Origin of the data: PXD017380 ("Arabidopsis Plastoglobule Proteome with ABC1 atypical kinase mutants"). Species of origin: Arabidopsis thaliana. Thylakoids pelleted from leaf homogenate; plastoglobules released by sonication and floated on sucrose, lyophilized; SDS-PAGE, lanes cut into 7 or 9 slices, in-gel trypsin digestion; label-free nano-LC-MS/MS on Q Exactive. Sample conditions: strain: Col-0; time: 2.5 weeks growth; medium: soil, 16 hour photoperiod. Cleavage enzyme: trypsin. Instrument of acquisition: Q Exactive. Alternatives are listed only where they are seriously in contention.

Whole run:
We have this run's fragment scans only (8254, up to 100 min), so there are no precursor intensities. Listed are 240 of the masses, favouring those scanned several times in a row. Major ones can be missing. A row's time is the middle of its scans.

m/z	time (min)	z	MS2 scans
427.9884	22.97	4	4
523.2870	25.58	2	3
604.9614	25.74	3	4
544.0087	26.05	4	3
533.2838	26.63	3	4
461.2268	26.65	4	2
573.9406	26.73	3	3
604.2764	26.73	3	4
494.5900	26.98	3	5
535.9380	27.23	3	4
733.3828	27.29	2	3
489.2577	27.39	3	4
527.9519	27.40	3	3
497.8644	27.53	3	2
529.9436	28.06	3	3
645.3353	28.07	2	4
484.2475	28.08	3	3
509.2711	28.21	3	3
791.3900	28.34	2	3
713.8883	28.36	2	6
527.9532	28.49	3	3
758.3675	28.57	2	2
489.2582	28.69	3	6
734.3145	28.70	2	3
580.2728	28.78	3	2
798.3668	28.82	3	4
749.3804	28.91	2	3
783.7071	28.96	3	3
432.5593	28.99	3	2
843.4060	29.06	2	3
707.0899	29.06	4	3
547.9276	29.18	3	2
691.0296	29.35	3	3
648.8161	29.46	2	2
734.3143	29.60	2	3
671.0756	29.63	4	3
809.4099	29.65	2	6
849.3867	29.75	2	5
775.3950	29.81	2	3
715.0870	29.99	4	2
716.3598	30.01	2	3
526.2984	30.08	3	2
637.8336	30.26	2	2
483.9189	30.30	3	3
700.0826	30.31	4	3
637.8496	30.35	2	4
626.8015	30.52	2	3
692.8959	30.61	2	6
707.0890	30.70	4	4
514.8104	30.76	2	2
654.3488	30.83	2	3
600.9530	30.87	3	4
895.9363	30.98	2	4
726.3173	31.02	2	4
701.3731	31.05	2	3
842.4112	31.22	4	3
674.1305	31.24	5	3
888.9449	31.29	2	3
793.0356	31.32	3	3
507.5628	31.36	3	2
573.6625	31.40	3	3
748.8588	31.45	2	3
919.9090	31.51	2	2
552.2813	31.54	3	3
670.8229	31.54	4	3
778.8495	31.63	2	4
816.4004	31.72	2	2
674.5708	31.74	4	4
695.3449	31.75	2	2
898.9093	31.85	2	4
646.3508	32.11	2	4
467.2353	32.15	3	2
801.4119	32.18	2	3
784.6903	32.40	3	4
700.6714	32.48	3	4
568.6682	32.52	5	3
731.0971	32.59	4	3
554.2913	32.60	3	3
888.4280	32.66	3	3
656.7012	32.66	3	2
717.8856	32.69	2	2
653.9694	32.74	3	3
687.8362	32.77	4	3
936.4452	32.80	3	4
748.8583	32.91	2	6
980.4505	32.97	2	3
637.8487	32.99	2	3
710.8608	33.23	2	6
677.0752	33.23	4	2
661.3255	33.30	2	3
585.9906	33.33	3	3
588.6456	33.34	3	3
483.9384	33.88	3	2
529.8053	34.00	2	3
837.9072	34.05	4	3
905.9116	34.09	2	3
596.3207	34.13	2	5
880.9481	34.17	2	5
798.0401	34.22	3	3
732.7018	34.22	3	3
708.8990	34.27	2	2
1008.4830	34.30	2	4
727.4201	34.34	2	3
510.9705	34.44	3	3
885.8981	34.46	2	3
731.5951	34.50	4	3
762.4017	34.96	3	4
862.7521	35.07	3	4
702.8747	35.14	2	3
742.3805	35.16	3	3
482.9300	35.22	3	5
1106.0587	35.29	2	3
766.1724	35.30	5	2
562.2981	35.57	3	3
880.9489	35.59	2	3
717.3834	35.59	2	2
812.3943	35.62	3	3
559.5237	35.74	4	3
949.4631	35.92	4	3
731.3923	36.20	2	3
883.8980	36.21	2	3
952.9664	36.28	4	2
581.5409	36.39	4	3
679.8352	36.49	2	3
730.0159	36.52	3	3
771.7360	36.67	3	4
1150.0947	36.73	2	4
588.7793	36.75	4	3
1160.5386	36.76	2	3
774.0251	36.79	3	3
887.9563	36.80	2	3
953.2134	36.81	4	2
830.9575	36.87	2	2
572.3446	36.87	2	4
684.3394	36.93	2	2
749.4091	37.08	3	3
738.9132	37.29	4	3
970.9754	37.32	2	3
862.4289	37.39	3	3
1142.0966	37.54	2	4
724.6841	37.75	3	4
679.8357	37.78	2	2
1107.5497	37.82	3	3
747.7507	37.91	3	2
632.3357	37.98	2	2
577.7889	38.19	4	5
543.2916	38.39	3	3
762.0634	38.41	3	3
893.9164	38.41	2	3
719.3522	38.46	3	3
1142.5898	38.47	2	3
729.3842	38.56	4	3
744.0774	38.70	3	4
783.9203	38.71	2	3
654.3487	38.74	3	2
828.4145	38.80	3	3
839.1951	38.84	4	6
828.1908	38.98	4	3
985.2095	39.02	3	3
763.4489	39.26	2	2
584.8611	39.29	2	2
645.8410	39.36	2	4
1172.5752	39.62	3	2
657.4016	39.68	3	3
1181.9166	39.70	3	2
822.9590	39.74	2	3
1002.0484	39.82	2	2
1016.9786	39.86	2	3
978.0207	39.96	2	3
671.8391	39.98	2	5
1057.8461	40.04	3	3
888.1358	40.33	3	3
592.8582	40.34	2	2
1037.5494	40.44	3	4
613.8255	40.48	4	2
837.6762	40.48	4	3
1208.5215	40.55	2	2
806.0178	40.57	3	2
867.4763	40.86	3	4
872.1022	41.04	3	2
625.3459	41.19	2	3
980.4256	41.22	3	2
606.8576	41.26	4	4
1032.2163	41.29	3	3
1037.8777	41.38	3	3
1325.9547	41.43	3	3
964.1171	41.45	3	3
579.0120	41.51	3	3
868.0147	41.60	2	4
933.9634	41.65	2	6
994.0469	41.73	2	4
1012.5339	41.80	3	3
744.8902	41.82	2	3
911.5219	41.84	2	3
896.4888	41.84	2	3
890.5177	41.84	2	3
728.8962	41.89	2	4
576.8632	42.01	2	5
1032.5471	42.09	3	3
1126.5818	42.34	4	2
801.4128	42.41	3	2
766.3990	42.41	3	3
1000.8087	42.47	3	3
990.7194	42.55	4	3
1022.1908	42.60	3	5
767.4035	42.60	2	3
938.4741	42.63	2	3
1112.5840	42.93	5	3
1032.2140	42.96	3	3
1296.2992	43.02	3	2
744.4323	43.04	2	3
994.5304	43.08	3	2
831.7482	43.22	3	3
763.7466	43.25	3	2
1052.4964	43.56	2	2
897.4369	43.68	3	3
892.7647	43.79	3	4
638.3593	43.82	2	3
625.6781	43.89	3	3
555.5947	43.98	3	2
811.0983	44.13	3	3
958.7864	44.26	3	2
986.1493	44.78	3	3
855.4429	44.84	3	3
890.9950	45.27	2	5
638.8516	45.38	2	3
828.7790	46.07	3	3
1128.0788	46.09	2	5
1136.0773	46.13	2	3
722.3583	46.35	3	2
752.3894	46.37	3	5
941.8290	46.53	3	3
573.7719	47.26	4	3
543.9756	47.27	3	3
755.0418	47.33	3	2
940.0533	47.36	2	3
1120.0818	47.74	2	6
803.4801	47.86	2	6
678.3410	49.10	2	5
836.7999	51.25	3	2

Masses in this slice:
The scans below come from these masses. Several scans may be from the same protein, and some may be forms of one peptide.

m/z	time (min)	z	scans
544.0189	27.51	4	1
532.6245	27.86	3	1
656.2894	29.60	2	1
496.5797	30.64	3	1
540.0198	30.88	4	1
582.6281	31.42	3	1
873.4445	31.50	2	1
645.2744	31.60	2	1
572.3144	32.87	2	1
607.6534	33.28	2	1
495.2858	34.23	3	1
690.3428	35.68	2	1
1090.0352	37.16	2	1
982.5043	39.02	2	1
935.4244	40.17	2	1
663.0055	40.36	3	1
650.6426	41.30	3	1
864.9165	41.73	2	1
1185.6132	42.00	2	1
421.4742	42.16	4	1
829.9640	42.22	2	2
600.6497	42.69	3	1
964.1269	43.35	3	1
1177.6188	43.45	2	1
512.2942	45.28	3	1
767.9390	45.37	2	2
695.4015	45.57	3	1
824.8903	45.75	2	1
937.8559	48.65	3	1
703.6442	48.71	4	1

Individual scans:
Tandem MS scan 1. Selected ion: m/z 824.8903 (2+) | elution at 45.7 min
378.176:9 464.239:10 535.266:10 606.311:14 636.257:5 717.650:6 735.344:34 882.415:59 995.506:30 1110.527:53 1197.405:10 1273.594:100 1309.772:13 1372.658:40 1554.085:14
Labelled peaks:
y5: 535.27
y6: 606.31
y7: 735.34
y8: 882.42
y9: 995.51
y10: 1110.53
y11: 1273.59
y12: 1372.66
Match: EFVYDLFEAATGMR 99%
Protein: NAD(P)H-quinone oxidoreductase subunit H, chloroplastic (ndhH, P56753)

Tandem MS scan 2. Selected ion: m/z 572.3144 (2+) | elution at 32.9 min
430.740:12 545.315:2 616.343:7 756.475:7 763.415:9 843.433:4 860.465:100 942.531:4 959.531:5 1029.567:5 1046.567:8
Labelled peaks:
y4: 545.32
y5: 616.34
y6: 763.42
y7: 860.47
y7 2+: 430.74
y8: 959.53
y9: 1046.57
y7-NH3: 843.43
Match: PSVPFAEQLR 99%
Protein: F19P19.12 protein (F19P19.12, P93818)

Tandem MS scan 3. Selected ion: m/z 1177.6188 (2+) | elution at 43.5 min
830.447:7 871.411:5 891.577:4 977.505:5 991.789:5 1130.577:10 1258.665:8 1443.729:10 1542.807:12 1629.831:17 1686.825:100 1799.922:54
Labelled peaks:
y8: 830.45
y10: 1130.58
y13: 1443.73
y15: 1629.83
y16: 1686.83
y17: 1799.92
Match: VEGVGIIGGEEAINWGLSGPMLR 90%
Protein: NAD(P)H-quinone oxidoreductase subunit H, chloroplastic (ndhH, P56753)

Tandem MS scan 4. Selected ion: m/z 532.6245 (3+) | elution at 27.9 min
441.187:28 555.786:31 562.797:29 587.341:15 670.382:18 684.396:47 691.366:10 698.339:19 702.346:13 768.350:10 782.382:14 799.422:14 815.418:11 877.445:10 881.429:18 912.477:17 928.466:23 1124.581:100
Labelled peaks:
y5: 587.34
y6: 684.40
y7: 799.42
y8: 928.47
y10: 1124.58
y10 2+: 562.80
y12 2+: 691.37
b8: 912.48
Match: TIEKPVEDPSE[Methyl]LPK 35%
Protein: Glutamine synthetase, chloroplastic/mitochondrial (GLN2, Q43127), if the peptide is right

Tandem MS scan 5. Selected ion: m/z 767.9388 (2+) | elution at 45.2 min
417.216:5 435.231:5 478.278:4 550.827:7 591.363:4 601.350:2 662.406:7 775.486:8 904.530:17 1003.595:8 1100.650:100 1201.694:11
Labelled peaks:
y4: 478.28
y5: 591.36
y6: 662.41
y7: 775.49
y8: 904.53
y9: 1003.60
y10: 1100.65
y10 2+: 550.83
y11: 1201.69
y11 2+: 601.35
b4: 435.23
b4-H2O: 417.22
Match: YGLTPVELALGFVR 99%
Protein: F19P19.12 protein (F19P19.12, P93818)

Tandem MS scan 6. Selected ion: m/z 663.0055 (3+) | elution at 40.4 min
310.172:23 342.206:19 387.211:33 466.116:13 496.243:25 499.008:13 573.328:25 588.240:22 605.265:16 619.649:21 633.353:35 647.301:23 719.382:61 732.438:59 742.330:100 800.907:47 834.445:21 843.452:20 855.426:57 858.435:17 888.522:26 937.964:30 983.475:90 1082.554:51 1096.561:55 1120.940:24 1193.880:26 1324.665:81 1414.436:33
Labelled peaks:
y4: 605.27
y5: 742.33
y6: 855.43
y7: 983.48
y8: 1096.56
y10: 1324.67
y11 2+: 719.38
y13 2+: 858.44
b13 2+: 800.91
y4-NH3: 588.24
int(IDL): 342.21
Match: LGTDYIDLLQIHW[Dioxidation]PDR 85%
Protein: F19P19.12 protein (F19P19.12, P93818)

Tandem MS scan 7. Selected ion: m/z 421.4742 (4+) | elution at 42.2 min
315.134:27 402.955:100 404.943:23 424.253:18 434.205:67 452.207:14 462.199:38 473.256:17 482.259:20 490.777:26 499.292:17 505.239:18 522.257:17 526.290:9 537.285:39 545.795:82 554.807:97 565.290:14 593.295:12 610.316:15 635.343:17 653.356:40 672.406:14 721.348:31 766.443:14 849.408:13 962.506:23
Labelled peaks: no ion series assigned
Match: not identified

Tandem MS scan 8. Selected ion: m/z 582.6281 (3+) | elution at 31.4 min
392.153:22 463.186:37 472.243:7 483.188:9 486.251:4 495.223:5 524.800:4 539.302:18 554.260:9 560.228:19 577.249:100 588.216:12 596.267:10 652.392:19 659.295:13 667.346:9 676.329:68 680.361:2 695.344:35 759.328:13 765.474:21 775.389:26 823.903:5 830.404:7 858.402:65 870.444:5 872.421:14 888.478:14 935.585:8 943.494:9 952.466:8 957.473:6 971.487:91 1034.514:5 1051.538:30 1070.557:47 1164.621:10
Labelled peaks:
y5: 577.25
y6: 676.33
y7: 775.39
y8: 888.48
y9: 1051.54
y10: 1164.62
y14 2+: 823.90
b6: 695.34
b7: 858.40
b8: 971.49
b8 2+: 486.25
b9: 1070.56
y5-NH3: 560.23
y6-NH3: 659.30
y9-NH3: 1034.51
a6: 667.35
a7: 830.40
a8: 943.49
int(TDEH): 483.19
int(DEHI): 495.22
Match: VTDEHIYLVVNAGC[Carbamidomethyl]R 99%
Protein: Aminomethyltransferase, mitochondrial (GDCST, O65396)

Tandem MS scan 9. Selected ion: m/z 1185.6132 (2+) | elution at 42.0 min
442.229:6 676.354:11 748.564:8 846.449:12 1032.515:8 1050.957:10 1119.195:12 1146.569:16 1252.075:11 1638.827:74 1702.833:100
Compared with scan 3, the neutral mass is about 15.99 Da heavier. Moved by the same mass: scan 3's y8 to 846.45, y10 to 1146.57, y16 to 1702.83.
Labelled peaks:
y6: 676.35
y8: 846.45
y9: 1032.52
y10: 1146.57
y16: 1702.83
b5: 442.23
y16-CH4SO: 1638.83
Match: VEGVGIIGGEEAINWGLSGPM[Oxidation]LR 90%
Protein: NAD(P)H-quinone oxidoreductase subunit H, chloroplastic (ndhH, P56753)

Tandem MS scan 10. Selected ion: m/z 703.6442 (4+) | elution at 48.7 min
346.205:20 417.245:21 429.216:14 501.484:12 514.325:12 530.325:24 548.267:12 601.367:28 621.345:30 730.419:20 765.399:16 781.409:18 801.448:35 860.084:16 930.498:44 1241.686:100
Labelled peaks:
y3: 346.21
y4: 417.25
y5: 530.33
y6: 601.37
y7: 730.42
y8: 801.45
y9: 930.50
y12: 1241.69
y12 2+: 621.35
b5: 514.33
int(LWE): 429.22
Match: IVTSLLAETTLLWEPTLEAEALAAQK 90%
Protein: Glutamine synthetase, chloroplastic/mitochondrial (GLN2, Q43127)

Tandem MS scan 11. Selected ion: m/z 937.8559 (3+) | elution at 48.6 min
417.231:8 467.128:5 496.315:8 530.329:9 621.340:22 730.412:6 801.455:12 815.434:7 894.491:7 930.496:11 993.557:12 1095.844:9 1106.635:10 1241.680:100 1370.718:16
Same neutral mass as scan 10, in a different charge state and at about the same time. Recurring here: that scan's y5, y7, y8, y9, y12 and y12 2+.
Labelled peaks:
y5: 530.33
y7: 730.41
y8: 801.46
y9: 930.50
y12: 1241.68
y12 2+: 621.34
y13: 1370.72
b5-H2O: 496.32
Match: IVTSLLAETTLLWEPTLEAEALAAQK 60%
Protein: Glutamine synthetase, chloroplastic/mitochondrial (GLN2, Q43127), if the peptide is right

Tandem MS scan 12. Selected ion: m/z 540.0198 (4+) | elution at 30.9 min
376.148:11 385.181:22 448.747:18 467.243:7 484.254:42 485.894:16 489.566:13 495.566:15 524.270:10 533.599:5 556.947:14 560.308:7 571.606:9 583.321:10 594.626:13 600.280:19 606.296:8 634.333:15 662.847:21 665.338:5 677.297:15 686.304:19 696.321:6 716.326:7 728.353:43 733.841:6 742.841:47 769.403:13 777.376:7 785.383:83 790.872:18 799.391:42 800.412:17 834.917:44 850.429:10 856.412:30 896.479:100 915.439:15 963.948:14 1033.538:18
Labelled peaks:
y8: 896.48
y8 2+: 448.75
y9: 1033.54
y11 2+: 634.33
y12 2+: 662.85
y13 2+: 728.35
y14 2+: 785.38
y15 2+: 834.92
y15 3+: 556.95
b3: 376.15
Match: DLM[Oxidation]IVNMGPHHPSMHGVLR 90%
Protein: NAD(P)H-quinone oxidoreductase subunit H, chloroplastic (ndhH, P56753)

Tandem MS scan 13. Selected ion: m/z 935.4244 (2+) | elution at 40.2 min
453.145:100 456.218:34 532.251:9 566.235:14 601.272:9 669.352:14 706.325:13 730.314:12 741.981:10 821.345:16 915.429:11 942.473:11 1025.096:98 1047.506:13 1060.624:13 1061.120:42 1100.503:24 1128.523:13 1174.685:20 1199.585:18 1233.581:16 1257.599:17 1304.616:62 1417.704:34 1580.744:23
Labelled peaks:
y4: 456.22
y6: 706.33
y7: 821.35
y9: 1047.51
y11: 1233.58
y12: 1304.62
y13: 1417.70
y14: 1580.74
b3: 453.15
b4: 566.24
y5-H2O: 601.27
Match: C[Carbamidomethyl]EYLADAIIDSYHNVS 99%
Protein: Aspartate aminotransferase, chloroplastic (ASP5, P46248)

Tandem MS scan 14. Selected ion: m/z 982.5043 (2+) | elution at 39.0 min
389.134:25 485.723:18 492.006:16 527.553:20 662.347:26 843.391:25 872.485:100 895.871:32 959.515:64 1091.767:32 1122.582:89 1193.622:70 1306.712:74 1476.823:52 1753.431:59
Labelled peaks:
y8: 662.35
y10: 872.49
y11: 959.52
y12: 1122.58
y13: 1193.62
y14: 1306.71
y16: 1476.82
Match: NC[Carbamidomethyl]NVGLLAYSPLGGGSLSGK 90%
Protein: F19P19.12 protein (F19P19.12, P93818)

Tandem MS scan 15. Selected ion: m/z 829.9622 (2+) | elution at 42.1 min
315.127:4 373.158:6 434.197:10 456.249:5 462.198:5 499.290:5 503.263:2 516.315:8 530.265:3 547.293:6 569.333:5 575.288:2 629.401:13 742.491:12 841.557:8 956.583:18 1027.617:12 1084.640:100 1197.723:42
Labelled peaks:
y4: 516.32
y5: 629.40
y6: 742.49
y7: 841.56
y8: 956.58
y9: 1027.62
y10: 1084.64
y11: 1197.72
b4: 315.13
b5: 462.20
b6: 575.29
y4-NH3: 499.29
a6: 547.29
Match: AEGGFLGADVILQQLK 99%
Protein: Aminomethyltransferase, mitochondrial (GDCST, O65396)

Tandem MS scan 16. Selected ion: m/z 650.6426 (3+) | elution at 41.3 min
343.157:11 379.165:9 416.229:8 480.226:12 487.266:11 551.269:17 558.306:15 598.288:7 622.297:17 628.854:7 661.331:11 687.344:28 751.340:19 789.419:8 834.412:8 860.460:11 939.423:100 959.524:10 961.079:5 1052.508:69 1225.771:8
Labelled peaks:
y4: 480.23
y5: 551.27
y6: 622.30
y7: 751.34
b5: 661.33
b7: 939.42
b8: 1052.51
y4-CH4SO: 416.23
y5-CH4SO: 487.27
y7-CH4SO: 687.34
y8-CH4SO: 834.41
Match: EREFVYDLFEAATGM[Oxidation]R 90%
Protein: NAD(P)H-quinone oxidoreductase subunit H, chloroplastic (ndhH, P56753)

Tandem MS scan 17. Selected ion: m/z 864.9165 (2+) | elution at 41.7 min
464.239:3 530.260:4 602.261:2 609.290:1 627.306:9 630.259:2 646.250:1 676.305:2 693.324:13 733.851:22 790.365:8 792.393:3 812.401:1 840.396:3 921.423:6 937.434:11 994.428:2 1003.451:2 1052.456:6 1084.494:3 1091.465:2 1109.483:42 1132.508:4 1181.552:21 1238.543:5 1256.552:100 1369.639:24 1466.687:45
Labelled peaks:
y4: 464.24
y5: 627.31
y6: 790.37
y7: 937.43
y8: 1052.46
y9: 1109.48
y10: 1256.55
y11: 1369.64
y12: 1466.69
y12 2+: 733.85
b7: 792.39
y5-H2O: 609.29
y9-H2O: 1091.47
y10-H2O: 1238.54
int(PLFGD): 530.26
Match: YVPLFGDFYYETSK 99%
Protein: F19P19.12 protein (F19P19.12, P93818)
Likely co-fragmented peptide: YVGGIEEDMVDGFPYEVPEEYR, charge 3, m/z 865.06; its peaks: y5 693.32, b9 994.43, y8 1084.49, y9 1181.55

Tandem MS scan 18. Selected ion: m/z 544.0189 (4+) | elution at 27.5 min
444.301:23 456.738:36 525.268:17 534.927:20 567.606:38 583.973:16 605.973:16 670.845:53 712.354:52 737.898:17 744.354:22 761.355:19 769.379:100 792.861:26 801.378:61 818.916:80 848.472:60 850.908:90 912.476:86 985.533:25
Against scan 12, the neutral mass is about 16.00 Da heavier. Shifted by that mass, divided by the ion's charge: that scan's y8 to 912.48, y8 2+ to 456.74, y12 2+ to 670.85.
Labelled peaks:
y4: 444.30
y8: 912.48
y8 2+: 456.74
y9 2+: 525.27
y12 2+: 670.85
y13 2+: 744.35
y14 2+: 801.38
y15 2+: 850.91
y15 3+: 567.61
y8-CH4SO: 848.47
y9-CH4SO: 985.53
y13-CH4SO 2+: 712.35
y14-CH4SO 2+: 769.38
y14-NH3 2+: 792.86
y15-CH4SO 2+: 818.92
Match: DLMIVNM[Oxidation]GPHHPSM[Oxidation]HGVLR 90%
Protein: NAD(P)H-quinone oxidoreductase subunit H, chloroplastic (ndhH, P56753)

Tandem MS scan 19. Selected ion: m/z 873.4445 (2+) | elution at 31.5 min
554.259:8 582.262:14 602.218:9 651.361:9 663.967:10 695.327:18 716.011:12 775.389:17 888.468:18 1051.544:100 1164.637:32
The same neutral mass as scan 8, in a different charge state and at about the same time. The peaks in common include that scan's y7, y8, y9 and y10.
Labelled peaks:
y7: 775.39
y8: 888.47
y9: 1051.54
y10: 1164.64
b5: 582.26
b6: 695.33
a5: 554.26
Match: VTDEHIYLVVNAGC[Carbamidomethyl]R 90%
Protein: Aminomethyltransferase, mitochondrial (GDCST, O65396)

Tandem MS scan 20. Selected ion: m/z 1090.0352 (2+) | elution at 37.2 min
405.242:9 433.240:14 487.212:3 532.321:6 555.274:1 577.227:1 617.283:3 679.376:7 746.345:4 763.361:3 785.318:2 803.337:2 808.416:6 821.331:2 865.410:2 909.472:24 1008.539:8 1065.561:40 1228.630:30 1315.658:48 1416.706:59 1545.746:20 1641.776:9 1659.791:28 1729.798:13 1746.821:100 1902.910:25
Labelled peaks:
y6: 679.38
y7: 808.42
y8: 909.47
y9: 1008.54
y10: 1065.56
y11: 1228.63
y12: 1315.66
y13: 1416.71
y14: 1545.75
y15: 1659.79
y18: 1902.91
b4: 433.24
b7: 763.36
b16: 1746.82
y15-H2O: 1641.78
y16-NH3 2+: 865.41
b7-NH3: 746.35
b16-NH3: 1729.80
Match: YIGVSNETSYGVTEFVNTAK 99%
Protein: F19P19.12 protein (F19P19.12, P93818)

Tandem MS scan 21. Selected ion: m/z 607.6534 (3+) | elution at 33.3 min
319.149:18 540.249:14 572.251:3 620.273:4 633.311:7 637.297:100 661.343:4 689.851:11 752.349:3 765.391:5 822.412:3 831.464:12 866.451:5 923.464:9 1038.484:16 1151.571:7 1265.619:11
Labelled peaks:
y4: 540.25
y5: 637.30
y5 2+: 319.15
y6: 822.41
y7: 923.46
y8: 1038.48
y9: 1151.57
y10: 1265.62
y10 2+: 633.31
y11 2+: 689.85
y5-NH3: 620.27
Match: VETLLNLDTK[Carbamidomethyl]PYSDR 60%; or VETLLNLD[Carbamidomethyl]TKPYSDR 10%
Too few site-determining ions to place the modification firmly.
Protein: Glutamine synthetase, chloroplastic/mitochondrial (GLN2, Q43127), if the peptide is right

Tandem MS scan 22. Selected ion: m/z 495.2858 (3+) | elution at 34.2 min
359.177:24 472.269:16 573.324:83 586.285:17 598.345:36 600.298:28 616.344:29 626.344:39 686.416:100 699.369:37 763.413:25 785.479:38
Labelled peaks:
y4: 472.27
y5: 573.32
y6: 686.42
y7: 785.48
b6: 600.30
b7: 699.37
y12-H2O 2+: 626.34
Match: ITEQAGVVLTLDPK 90%
Protein: Glutamine synthetase, chloroplastic/mitochondrial (GLN2, Q43127)

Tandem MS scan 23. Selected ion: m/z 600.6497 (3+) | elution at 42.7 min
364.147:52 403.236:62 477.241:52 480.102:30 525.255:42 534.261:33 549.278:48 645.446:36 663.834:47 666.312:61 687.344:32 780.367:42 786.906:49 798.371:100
Labelled peaks: no ion series assigned
Match: unknown

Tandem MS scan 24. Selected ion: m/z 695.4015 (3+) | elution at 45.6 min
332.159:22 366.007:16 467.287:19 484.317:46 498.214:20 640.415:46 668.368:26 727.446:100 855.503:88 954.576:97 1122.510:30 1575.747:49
Labelled peaks:
y4: 484.32
y6: 640.42
y7: 727.45
y8: 855.50
y9: 954.58
b3: 332.16
Match: TMVITDLAATLVQSGVPVIR 90%
Protein: Bifunctional aspartate aminotransferase and glutamate/aspartate-prephenate aminotransferase (PAT, Q9SIE1)

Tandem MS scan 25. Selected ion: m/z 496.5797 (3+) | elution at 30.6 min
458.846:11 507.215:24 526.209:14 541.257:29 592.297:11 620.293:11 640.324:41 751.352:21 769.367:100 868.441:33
Labelled peaks:
y4: 541.26
y5: 640.32
y6: 769.37
y7: 868.44
b4: 507.22
b5: 620.29
y6-H2O: 751.35
a5: 592.30
int(EVC[Carbamidomethyl]H): 526.21
Match: YEVDLVEVC[Carbamidomethyl]HPK 90%
Protein: F19P19.12 protein (F19P19.12, P93818)

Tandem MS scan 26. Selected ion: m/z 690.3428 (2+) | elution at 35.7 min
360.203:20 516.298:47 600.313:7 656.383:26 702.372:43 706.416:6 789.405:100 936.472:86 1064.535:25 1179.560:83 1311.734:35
Labelled peaks:
y3: 360.20
y5: 516.30
y6: 702.37
y7: 789.41
y8: 936.47
y9: 1064.54
y10: 1179.56
Match: SIDQFSWGVANR 99%
Protein: Glutamine synthetase, chloroplastic/mitochondrial (GLN2, Q43127)

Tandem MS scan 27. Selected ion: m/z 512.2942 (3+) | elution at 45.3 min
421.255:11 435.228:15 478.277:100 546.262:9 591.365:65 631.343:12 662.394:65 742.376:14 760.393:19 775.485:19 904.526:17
Same neutral mass as scan 5, at another charge and at about the same time. Recurring here: scan 5's b4, y4, y5, y6, y7 and y8.
Labelled peaks:
y3: 421.26
y4: 478.28
y5: 591.37
y6: 662.39
y7: 775.49
y8: 904.53
b4: 435.23
b6: 631.34
b7: 760.39
b7-H2O: 742.38
Match: YGLTPVELALGFVR 99%
Protein: F19P19.12 protein (F19P19.12, P93818)

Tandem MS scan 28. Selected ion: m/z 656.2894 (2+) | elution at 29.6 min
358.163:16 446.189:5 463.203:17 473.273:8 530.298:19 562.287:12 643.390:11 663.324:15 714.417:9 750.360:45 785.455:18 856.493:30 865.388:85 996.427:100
Labelled peaks:
y3: 463.20
y4: 562.29
y5: 663.32
y6: 750.36
y7: 865.39
y8: 996.43
y3-NH3: 446.19
Match: DSIMDSTVNC[Carbamidomethyl]R[Methyl] 85%
Protein: Aminomethyltransferase, mitochondrial (GDCST, O65396)

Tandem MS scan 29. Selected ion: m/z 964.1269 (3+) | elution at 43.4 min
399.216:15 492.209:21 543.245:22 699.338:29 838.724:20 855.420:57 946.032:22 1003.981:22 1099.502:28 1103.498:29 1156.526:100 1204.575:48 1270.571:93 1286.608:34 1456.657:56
Labelled peaks:
y5: 699.34
y7: 855.42
y9: 1099.50
y10: 1156.53
y11: 1270.57
y12: 1456.66
b4: 492.21
b10-H2O: 1103.50
Match: TFNEALDTTQTVIWNGPM[Oxidation]GVFEFEK 90%
Protein: Phosphoglycerate kinase 2, chloroplastic (At1g56190, P50318)

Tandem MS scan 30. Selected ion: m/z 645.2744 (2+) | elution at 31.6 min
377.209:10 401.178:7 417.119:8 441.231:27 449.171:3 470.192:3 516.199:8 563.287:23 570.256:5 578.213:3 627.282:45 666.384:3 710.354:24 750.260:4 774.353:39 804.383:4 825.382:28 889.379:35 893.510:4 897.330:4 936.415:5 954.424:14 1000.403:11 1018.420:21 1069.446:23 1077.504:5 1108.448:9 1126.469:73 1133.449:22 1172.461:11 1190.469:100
Labelled peaks:
y4: 570.26
y5: 627.28
y6: 774.35
y7: 889.38
y8: 1018.42
y9: 1133.45
y10: 1190.47
b5: 516.20
y5-CH4SO: 563.29
y6-CH4SO: 710.35
y7-CH4SO: 825.38
y8-CH4SO: 954.42
y8-H2O: 1000.40
y9-CH4SO: 1069.45
y10-CH4SO: 1126.47
y10-H2O: 1172.46
int(EDFG): 449.17
Match: VGDEDFGEFM[Oxidation]K 99%
Protein: hypothetical protein (AT9943_LOCUS3214, A0A7G2E0W2)

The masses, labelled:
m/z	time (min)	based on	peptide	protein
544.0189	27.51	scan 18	DLMIVNM[Oxidation]GPHHPSM[Oxidation]HGVLR	ndhH
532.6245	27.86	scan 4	TIEKPVEDPSE[Methyl]LPK (only a guess)	GLN2, if the peptide is right
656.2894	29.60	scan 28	DSIMDSTVNC[Carbamidomethyl]R[Methyl]	GDCST
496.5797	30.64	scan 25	YEVDLVEVC[Carbamidomethyl]HPK	F19P19.12
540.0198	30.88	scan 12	DLM[Oxidation]IVNMGPHHPSMHGVLR	ndhH
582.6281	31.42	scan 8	VTDEHIYLVVNAGC[Carbamidomethyl]R	GDCST
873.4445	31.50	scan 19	VTDEHIYLVVNAGC[Carbamidomethyl]R	GDCST
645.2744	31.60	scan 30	VGDEDFGEFM[Oxidation]K	hypothetical protein (A0A7G2E0W2)
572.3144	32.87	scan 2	PSVPFAEQLR	F19P19.12
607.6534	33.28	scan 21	VETLLNLDTK[Carbamidomethyl]PYSDR (uncertain)	GLN2, if the peptide is right
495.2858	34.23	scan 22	ITEQAGVVLTLDPK	GLN2
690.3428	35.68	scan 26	SIDQFSWGVANR	GLN2
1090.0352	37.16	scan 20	YIGVSNETSYGVTEFVNTAK	F19P19.12
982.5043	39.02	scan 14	NC[Carbamidomethyl]NVGLLAYSPLGGGSLSGK	F19P19.12
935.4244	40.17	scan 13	C[Carbamidomethyl]EYLADAIIDSYHNVS	ASP5
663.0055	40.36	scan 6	LGTDYIDLLQIHW[Dioxidation]PDR	F19P19.12
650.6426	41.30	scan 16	EREFVYDLFEAATGM[Oxidation]R	ndhH
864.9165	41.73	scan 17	YVPLFGDFYYETSK	F19P19.12
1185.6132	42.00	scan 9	VEGVGIIGGEEAINWGLSGPM[Oxidation]LR	ndhH
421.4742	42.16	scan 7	unknown	-
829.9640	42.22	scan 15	AEGGFLGADVILQQLK	GDCST
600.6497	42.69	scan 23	unknown	-
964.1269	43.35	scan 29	TFNEALDTTQTVIWNGPM[Oxidation]GVFEFEK	At1g56190
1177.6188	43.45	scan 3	VEGVGIIGGEEAINWGLSGPMLR	ndhH
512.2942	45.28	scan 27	YGLTPVELALGFVR	F19P19.12
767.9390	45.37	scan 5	YGLTPVELALGFVR	F19P19.12
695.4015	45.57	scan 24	TMVITDLAATLVQSGVPVIR	PAT
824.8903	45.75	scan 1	EFVYDLFEAATGMR	ndhH
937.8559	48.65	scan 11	IVTSLLAETTLLWEPTLEAEALAAQK (uncertain)	GLN2, if the peptide is right
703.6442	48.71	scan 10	IVTSLLAETTLLWEPTLEAEALAAQK	GLN2

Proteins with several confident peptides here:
- Scans 1, 3, 9, 12, 16 and 18: 4 peptides of NAD(P)H-quinone oxidoreductase subunit H, chloroplastic (ndhH, P56753). These scans cover residues 9-27, 137-152 and 203-225 of its 393 residues.
- Scans 2, 5, 6, 14, 17, 20, 25 and 27: 7 peptides of F19P19.12 protein (F19P19.12, P93818). These scans cover residues 218-247, 250-259, 272-291, 313-344 and 387-400 of its 453 residues.
- Scans 8, 15, 19 and 28: 3 peptides of Aminomethyltransferase, mitochondrial (GDCST, O65396). These scans cover residues 66-76, 138-152 and 303-318 of its 408 residues.
- Scans 10, 22 and 26: 3 peptides of Glutamine synthetase, chloroplastic/mitochondrial (GLN2, Q43127). These scans cover residues 282-295, 358-369 and 400-425 of its 430 residues. Scans 4, 11 and 21 may belong here too.